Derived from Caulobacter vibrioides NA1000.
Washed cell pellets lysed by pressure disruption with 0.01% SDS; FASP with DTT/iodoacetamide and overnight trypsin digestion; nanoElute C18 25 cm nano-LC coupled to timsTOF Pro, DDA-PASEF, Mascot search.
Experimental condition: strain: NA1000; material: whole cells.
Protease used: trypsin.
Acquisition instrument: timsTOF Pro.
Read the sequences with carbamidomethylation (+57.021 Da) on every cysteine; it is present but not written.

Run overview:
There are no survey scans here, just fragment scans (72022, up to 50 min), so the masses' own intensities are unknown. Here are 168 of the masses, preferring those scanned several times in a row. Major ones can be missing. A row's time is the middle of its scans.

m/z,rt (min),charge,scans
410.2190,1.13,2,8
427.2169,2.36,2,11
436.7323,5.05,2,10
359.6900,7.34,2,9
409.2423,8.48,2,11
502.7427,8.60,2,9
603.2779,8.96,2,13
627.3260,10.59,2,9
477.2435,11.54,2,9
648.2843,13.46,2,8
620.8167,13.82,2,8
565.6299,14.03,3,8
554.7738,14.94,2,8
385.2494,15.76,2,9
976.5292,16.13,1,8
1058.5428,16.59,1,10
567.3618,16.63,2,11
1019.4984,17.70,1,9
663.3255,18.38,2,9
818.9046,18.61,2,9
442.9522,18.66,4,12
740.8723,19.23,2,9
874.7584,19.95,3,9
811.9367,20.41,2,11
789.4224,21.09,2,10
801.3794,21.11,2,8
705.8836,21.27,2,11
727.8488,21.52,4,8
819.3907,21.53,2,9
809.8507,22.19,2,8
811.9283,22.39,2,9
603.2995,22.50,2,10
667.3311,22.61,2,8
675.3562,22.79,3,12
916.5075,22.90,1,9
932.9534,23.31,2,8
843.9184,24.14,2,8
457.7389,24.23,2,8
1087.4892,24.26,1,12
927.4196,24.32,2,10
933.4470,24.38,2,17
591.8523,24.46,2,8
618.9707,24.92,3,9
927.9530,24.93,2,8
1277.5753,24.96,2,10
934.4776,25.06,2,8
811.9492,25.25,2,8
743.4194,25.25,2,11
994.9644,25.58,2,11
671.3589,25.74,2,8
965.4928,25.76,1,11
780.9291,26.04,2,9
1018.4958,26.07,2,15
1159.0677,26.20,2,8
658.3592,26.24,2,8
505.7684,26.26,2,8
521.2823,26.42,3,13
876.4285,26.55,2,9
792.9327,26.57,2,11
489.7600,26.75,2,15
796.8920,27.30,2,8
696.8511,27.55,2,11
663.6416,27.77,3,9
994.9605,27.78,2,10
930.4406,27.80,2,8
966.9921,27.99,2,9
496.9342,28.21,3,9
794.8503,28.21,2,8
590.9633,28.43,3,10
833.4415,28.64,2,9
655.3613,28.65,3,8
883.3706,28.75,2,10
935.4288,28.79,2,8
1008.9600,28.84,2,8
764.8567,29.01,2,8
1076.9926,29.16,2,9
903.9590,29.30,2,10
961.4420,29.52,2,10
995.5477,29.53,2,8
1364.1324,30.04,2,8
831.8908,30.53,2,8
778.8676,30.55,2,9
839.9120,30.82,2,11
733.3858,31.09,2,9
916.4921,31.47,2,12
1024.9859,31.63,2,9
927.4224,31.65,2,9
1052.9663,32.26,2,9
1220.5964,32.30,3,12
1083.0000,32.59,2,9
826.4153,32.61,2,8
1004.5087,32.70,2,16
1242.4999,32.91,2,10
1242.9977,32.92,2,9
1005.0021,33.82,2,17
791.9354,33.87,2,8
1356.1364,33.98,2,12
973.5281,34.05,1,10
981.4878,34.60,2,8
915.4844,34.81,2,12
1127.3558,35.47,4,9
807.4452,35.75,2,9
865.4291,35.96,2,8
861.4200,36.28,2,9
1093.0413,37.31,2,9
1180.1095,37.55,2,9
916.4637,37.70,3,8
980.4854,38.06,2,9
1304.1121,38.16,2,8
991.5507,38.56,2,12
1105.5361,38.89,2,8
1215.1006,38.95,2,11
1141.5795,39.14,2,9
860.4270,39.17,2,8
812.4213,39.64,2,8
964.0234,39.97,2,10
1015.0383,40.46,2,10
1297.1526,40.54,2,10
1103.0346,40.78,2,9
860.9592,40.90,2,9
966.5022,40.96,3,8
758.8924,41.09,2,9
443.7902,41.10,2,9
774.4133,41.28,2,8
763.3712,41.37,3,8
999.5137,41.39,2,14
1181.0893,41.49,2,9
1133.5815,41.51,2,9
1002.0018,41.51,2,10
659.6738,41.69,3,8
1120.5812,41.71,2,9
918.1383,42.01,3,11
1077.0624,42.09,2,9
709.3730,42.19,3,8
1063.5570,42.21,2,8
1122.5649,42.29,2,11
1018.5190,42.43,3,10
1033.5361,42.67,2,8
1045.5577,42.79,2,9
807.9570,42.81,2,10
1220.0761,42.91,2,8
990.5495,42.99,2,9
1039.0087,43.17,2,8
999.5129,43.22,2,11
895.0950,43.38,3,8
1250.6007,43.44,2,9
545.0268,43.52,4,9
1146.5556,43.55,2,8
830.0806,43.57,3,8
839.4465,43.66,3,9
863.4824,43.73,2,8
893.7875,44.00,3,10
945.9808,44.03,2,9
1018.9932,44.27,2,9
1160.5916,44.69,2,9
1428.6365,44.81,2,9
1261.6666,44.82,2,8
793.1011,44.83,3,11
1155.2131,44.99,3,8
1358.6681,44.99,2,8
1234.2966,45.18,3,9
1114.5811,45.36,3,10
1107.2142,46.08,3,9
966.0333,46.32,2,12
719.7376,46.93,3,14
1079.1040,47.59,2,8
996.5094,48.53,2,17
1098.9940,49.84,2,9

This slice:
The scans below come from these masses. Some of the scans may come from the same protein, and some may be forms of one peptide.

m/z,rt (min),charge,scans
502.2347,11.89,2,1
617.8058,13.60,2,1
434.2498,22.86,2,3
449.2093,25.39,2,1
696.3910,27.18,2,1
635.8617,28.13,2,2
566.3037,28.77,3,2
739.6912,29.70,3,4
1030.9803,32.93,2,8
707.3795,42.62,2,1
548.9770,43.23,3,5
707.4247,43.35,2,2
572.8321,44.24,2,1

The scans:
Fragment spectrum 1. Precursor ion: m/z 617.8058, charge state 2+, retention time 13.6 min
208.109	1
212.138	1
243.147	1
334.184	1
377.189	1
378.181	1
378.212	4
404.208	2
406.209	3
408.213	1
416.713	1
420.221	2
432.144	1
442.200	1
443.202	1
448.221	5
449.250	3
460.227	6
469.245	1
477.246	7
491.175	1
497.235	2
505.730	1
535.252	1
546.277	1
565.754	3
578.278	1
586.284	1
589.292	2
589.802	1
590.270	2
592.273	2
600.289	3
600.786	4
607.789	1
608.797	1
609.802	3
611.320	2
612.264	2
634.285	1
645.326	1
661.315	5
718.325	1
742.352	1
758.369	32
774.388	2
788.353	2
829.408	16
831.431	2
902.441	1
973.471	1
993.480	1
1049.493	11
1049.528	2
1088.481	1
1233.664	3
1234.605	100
Annotation: b3 (243.147) | a4 (378.212) | y4 (404.208) | b4 (406.209) | int(KGYA) (420.221) | b10-NH3++ (443.202) | a5 (449.250) | b5-NH3 (460.227) | b5 (477.246) | int(PAEGAA) (497.235) | y12++ (589.292) | y6 (590.270) | prec-H2O++ (608.797) | b7 (645.326) | y7 (661.315) | y8 (758.369) | b8 (774.388) | y9 (829.408) | b10 (902.441) | b11 (973.471) | y11 (1049.493) | b12 (1088.481) | prec (1234.605)
Best match: GKGYAPAEGAADK - near certain
From: 1-deoxy-D-xylulose-5-phosphate synthase (dxs, B8GXC4)

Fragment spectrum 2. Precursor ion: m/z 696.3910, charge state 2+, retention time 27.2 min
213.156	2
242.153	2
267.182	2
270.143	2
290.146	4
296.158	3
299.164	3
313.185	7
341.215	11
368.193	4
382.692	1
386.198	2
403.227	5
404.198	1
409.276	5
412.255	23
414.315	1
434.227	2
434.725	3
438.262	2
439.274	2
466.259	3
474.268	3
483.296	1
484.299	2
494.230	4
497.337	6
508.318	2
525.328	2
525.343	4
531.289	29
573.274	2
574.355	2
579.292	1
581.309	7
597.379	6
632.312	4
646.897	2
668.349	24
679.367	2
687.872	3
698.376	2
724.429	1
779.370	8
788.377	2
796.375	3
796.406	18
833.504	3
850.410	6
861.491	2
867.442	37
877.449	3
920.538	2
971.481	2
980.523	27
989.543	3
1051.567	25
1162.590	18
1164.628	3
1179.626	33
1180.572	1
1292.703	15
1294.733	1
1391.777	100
Annotation: b2 (213.156) | y2 (290.146) | int(LQA) (313.185) | b3 (341.215) | y3-NH3 (386.198) | y3 (403.227) | b4 (412.255) | y8++ (434.227) | y4 (474.268) | b5-NH3 (508.318) | b5 (525.343) | y5 (531.289) | y11-H2O++ (581.309) | y6 (668.349) | prec-NH3++ (687.872) | b7 (724.429) | y7-NH3 (779.370) | y7 (796.406) | a8 (833.504) | y8-NH3 (850.410) | b8 (861.491) | y8 (867.442) | y9 (980.523) | b10 (989.543) | y10 (1051.567) | y11-NH3 (1162.590) | y11 (1179.626) | y12 (1292.703) | prec (1391.777)
Best match: VLQALAQHGALDR - near certain
From: 1-deoxy-D-xylulose-5-phosphate synthase (dxs, B8GXC4)

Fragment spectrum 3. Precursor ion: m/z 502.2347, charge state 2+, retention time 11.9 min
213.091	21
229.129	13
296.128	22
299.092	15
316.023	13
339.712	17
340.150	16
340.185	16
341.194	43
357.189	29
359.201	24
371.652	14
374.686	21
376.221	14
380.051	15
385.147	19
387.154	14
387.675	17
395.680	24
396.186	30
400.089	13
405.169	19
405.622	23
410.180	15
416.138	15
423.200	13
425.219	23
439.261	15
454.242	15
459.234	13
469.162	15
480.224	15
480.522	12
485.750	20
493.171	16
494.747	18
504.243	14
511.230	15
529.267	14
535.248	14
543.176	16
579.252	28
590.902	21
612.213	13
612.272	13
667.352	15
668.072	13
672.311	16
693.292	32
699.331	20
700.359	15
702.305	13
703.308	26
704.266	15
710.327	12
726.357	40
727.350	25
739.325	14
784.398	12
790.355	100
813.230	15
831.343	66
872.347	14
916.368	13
Annotation: y2-NH3 (229.129) | y7++ (395.680) | b4 (425.219) | y5 (579.252) | y6 (693.292) | y7-CH4SO (726.357) | y7 (790.355)
Best match: VNPNDM(ox)AAR - very likely
From: Cytochrome bd-type quinol oxidase, subunit 1 cydA (cydA, A0A0H3C6B6)

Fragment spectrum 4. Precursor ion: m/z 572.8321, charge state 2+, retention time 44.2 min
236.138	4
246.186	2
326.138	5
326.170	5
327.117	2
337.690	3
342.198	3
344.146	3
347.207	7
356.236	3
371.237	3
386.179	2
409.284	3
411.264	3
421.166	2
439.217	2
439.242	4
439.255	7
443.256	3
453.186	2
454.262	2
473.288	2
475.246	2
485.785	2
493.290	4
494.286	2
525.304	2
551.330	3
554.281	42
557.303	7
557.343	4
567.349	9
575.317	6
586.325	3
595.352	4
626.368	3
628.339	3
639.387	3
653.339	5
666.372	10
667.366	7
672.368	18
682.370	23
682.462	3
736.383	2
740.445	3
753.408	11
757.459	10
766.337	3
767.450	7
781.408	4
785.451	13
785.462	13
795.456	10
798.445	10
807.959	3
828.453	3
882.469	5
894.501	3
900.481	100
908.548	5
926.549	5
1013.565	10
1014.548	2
Annotation: int(PLD) (326.170) | y3-H2O (342.198) | int(DLD) (344.146) | b3 (347.207) | int(PLDL) (439.255) | int(KPLD) (454.262) | y4 (473.288) | int(PLDLD) (554.281) | b5 (557.343) | int(PLDLDL) (667.366) | b6 (672.368) | a7 (757.459) | b7-H2O (767.450) | b7 (785.451) | b8-H2O (882.469) | b8 (900.481) | y8-H2O (908.548) | y8 (926.549) | b9 (1013.565)
Best match: FAKPLDLDLL - near certain
From: 1-deoxy-D-xylulose-5-phosphate synthase (dxs, B8GXC4)

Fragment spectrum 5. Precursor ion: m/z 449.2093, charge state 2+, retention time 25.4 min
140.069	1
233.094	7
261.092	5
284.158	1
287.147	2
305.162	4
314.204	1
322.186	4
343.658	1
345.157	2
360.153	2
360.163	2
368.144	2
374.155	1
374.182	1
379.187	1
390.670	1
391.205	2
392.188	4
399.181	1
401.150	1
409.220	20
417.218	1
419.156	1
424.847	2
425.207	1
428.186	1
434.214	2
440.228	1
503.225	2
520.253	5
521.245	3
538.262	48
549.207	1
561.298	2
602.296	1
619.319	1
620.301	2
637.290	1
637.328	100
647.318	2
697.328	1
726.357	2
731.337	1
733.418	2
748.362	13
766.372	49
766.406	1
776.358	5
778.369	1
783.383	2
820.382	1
Annotation: a2 (233.094) | b2 (261.092) | y2-NH3 (305.162) | y2 (322.186) | b3 (360.163) | y3-H2O (391.205) | y3-NH3 (392.188) | y3 (409.220) | y4-H2O (520.253) | y4-NH3 (521.245) | y4 (538.262) | y5-H2O (619.319) | y5-NH3 (620.301) | y5 (637.328) | y6-H2O (748.362) | y6 (766.372)
Best match: MEVESFR - near certain
From: Cytochrome bd-type quinol oxidase, subunit 1 cydA (cydA, A0A0H3C6B6)

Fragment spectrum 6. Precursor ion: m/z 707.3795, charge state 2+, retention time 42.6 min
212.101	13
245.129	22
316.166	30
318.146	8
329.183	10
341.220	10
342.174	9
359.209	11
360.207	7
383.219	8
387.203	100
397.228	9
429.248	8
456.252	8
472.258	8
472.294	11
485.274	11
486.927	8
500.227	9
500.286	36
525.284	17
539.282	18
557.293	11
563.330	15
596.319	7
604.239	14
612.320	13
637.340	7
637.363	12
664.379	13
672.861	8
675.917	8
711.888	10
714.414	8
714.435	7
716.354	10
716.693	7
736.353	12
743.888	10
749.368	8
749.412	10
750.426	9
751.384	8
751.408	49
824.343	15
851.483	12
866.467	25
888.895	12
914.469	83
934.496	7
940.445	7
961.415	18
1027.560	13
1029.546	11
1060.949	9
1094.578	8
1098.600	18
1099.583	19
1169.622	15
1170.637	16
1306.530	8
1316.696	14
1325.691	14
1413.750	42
Annotation: b2 (245.129) | b3 (316.166) | a4 (359.209) | b4 (387.203) | a5 (472.294) | b5 (500.286) | y4 (563.330) | y5 (664.379) | y6 (751.408) | y7 (914.469) | y8 (1027.560) | y9 (1098.600) | y10 (1169.622) | y11 (1316.696) | prec (1413.750)
Best match: PFAAIYSTFLQR - near certain
From: 1-deoxy-D-xylulose-5-phosphate synthase (dxs, B8GXC4)

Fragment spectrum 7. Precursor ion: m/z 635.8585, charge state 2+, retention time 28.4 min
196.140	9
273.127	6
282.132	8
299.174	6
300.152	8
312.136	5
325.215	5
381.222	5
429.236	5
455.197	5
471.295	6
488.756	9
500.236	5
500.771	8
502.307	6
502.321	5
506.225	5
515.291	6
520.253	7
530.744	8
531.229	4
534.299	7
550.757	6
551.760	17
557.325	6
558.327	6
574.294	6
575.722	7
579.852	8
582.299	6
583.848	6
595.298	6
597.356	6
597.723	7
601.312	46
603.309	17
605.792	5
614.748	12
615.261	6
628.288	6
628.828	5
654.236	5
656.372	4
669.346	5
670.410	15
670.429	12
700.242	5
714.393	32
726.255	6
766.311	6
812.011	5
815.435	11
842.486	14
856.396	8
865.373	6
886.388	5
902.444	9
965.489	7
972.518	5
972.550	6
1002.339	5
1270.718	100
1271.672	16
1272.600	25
Annotation: b4 (429.236) | b5 (557.325) | y5 (601.312) | b6 (670.410) | y6 (714.393) | y7 (842.486) | prec (1270.718)
Best match: TVVEKLPTPMR - very likely
From: 1-deoxy-D-xylulose-5-phosphate synthase (dxs, B8GXC4)

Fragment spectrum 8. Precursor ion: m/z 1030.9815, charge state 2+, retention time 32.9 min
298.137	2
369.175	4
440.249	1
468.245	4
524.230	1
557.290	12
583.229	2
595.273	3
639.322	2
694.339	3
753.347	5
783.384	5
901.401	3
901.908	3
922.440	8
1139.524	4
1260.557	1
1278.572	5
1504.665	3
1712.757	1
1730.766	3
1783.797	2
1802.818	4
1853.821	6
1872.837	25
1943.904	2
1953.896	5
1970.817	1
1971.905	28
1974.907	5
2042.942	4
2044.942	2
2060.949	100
Annotation: int(PEA) (298.137) | int(PEAA) (369.175) | int(PEAAV) (468.245) | int(PEPEA) (524.230) | y6 (557.290) | int(PEPEAA) (595.273) | b6 (639.322) | y8 (783.384) | b18++ (901.401) | b18++ M+1 (901.908) | b9 (922.440) | y12 (1139.524) | b13-H2O (1260.557) | b13 (1278.572) | b15 (1504.665) | b17-H2O (1712.757) | b17 (1730.766) | b18-H2O (1783.797) | b19 (1872.837) | a20 (1943.904) | b20-H2O (1953.896) | b20 (1971.905) | prec (2060.949)
Best match: GPYALHDPAPDGSPEPEAAVA - very likely
From: Cytochrome bd-type quinol oxidase, subunit 1 cydA (cydA, A0A0H3C6B6)

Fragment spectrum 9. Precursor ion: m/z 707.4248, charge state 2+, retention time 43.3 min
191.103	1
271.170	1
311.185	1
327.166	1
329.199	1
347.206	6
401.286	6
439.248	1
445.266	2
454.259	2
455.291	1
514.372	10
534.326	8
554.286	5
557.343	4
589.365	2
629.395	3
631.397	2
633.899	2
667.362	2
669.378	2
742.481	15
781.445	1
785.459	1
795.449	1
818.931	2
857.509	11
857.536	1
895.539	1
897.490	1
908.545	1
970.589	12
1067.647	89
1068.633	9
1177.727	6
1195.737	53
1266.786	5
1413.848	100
Compared with scan 4, this peptide measures about 269.19 Da heavier. The peaks in common include that scan's b3, b5 and b7. Shifted by that mass: scan 4's y4 to 742.481 (y6 here), y8 to 1195.737 (y10 here).
Annotation: b3-H2O (329.199) | b3 (347.206) | y3 (401.286) | y4 (514.372) | y9++ (534.326) | b5 (557.343) | y10-H2O++ (589.365) | y5 (629.395) | y11++ (633.899) | int(PLDLDL) (667.362) | y6 (742.481) | b7 (785.459) | y7 (857.509) | y8 (970.589) | y9 (1067.647) | y10-H2O (1177.727) | y10 (1195.737) | y11 (1266.786) | prec (1413.848)
Best match: FAKPLDLDLLLR - near certain
From: 1-deoxy-D-xylulose-5-phosphate synthase (dxs, B8GXC4)

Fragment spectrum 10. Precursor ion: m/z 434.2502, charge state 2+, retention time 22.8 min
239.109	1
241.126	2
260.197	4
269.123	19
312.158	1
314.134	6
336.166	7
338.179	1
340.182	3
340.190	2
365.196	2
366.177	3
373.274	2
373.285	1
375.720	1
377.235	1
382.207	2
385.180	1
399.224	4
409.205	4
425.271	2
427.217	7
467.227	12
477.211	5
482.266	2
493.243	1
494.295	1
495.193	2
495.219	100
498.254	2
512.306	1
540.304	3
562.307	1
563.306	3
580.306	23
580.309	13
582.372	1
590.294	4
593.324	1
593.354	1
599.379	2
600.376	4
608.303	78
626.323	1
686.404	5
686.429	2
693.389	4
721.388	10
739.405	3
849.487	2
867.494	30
Annotation: no assignments
Best match: unknown

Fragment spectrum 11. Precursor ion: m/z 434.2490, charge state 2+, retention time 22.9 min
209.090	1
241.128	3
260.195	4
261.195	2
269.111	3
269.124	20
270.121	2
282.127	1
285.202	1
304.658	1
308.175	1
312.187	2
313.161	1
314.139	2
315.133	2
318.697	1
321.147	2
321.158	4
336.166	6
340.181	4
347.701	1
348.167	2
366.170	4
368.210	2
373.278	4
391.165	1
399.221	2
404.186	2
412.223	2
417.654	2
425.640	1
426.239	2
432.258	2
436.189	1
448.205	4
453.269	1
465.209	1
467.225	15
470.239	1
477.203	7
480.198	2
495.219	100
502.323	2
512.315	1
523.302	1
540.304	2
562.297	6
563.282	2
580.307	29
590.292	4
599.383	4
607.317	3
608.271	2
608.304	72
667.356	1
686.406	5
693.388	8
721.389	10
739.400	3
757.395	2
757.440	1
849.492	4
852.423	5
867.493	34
Annotation: no assignments
Best match: no confident match

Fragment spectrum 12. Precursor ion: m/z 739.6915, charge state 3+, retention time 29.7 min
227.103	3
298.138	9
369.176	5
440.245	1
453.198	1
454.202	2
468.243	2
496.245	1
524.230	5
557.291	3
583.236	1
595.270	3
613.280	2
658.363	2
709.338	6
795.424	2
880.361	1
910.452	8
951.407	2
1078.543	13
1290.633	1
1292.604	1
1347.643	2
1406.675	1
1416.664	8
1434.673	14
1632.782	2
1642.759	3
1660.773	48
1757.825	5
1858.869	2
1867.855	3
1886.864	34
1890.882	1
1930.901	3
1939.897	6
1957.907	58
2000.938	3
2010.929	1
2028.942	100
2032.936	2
Against scan 8, this peptide measures about 156.10 Da heavier. The peaks in common include that scan's y6. Moved by the same mass: scan 8's b6 to 795.424 (b7 here), b9 to 1078.543 (b10 here), b13 to 1434.673 (b14 here), b15 to 1660.773 (b16 here), b17 to 1886.864 (b18 here).
Annotation: int(PE) (227.103) | int(PEA) (298.138) | int(PEAA) (369.176) | int(PEPE) (453.198) | int(PEAAV) (468.243) | y6 (557.291) | int(PDGSPE) (583.236) | int(PEPEAA) (595.270) | b6 (658.363) | b7 (795.424) | b8 (910.452) | b10 (1078.543) | b12 (1290.633) | b13 (1347.643) | a14 (1406.675) | b14-H2O (1416.664) | b14 (1434.673) | a16 (1632.782) | b16-H2O (1642.759) | b16 (1660.773) | b17 (1757.825) | a18 (1858.869) | b18 (1886.864) | b19-H2O (1939.897) | b19 (1957.907) | a20 (2000.938) | b20-H2O (2010.929) | b20 (2028.942)
Best match: RGPYALHDPAPDGSPEPEAAVA - near certain
From: Cytochrome bd-type quinol oxidase, subunit 1 cydA (cydA, A0A0H3C6B6)

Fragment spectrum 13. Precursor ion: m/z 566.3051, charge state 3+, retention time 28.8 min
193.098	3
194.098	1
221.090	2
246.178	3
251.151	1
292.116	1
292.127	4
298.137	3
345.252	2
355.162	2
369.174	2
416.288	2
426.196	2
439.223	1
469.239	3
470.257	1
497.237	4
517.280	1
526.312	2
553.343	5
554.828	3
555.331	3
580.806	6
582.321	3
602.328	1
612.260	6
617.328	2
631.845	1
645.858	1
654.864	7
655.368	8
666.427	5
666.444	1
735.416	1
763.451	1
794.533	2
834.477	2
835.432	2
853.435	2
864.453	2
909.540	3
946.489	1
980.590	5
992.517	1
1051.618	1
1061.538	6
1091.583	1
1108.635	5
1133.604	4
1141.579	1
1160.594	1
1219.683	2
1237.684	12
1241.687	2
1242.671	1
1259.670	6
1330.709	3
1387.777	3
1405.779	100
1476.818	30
Annotation: a2 (193.098) | b2 (221.090) | y2 (246.178) | int(LH) (251.151) | b3 (292.127) | int(PAE) (298.137) | y3 (345.252) | int(PAEG) (355.162) | int(APAE) (369.174) | y4 (416.288) | int(PAEGA) (426.196) | int(PAEGAA) (497.237) | y10++ (526.312) | y5 (553.343) | y11++ (554.828) | y11++ M+1 (555.331) | y13-H2O++ (645.858) | y13++ (654.864) | y13++ M+1 (655.368) | y6 (666.427) | y7 (794.533) | y8 (909.540) | y9 (980.590) | y10 (1051.618) | y11 (1108.635) | y12-H2O (1219.683) | y12 (1237.684) | y14-H2O (1387.777) | y14 (1405.779) | y15 (1476.818)
Best match: GYAPAEGAADKLHAVVK - near certain
From: 1-deoxy-D-xylulose-5-phosphate synthase (dxs, B8GXC4)

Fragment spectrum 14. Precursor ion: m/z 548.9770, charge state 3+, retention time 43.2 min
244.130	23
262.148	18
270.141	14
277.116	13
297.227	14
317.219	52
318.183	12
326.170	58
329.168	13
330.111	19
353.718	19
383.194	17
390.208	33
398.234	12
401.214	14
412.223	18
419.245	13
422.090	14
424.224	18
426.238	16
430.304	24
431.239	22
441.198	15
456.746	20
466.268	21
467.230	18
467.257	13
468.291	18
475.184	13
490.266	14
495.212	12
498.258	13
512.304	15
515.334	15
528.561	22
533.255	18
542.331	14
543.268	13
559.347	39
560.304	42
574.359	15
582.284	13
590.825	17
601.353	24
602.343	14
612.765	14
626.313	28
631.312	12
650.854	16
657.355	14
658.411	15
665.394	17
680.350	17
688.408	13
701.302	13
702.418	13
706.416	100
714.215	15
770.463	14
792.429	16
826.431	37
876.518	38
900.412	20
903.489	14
Annotation: b5-H2O++ (262.148) | y3 (317.219) | int(GIF) (318.183) | int(PVE) (326.170) | int(PVEG) (383.194) | b4-H2O (426.238) | y4 (430.304) | y5 (559.347) | y11++ (601.353) | y12++ (665.394) | y6-H2O (688.408) | y6 (706.416) | b8 (826.431) | y8 (876.518)
Best match: SLDKPVEGIFELVAK - near certain
From: Cytochrome bd-type quinol oxidase, subunit 1 cydA (cydA, A0A0H3C6B6)

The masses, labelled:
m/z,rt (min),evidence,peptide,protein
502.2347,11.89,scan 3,VNPNDM(ox)AAR,cydA
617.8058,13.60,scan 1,GKGYAPAEGAADK,dxs
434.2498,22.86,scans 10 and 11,unassigned,-
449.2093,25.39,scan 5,MEVESFR,cydA
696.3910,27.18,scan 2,VLQALAQHGALDR,dxs
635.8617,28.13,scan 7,TVVEKLPTPMR,dxs
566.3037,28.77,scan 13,GYAPAEGAADKLHAVVK,dxs
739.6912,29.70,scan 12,RGPYALHDPAPDGSPEPEAAVA,cydA
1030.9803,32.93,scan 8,GPYALHDPAPDGSPEPEAAVA,cydA
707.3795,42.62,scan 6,PFAAIYSTFLQR,dxs
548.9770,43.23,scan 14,SLDKPVEGIFELVAK,cydA
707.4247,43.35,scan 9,FAKPLDLDLLLR,dxs
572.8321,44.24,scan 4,FAKPLDLDLL,dxs

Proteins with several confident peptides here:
- Scans 1, 2, 4, 6, 7, 9 and 13: 7 peptides of 1-deoxy-D-xylulose-5-phosphate synthase (dxs, B8GXC4). These scans cover residues 211-221, 284-302, 386-397, 539-550 and 573-585 of its 640 residues.
- Scans 3, 5, 8, 12 and 14: 5 peptides of Cytochrome bd-type quinol oxidase, subunit 1 cydA (cydA, A0A0H3C6B6). These scans cover residues 167-173, 300-314, 334-342 and 499-520 of its 520 residues.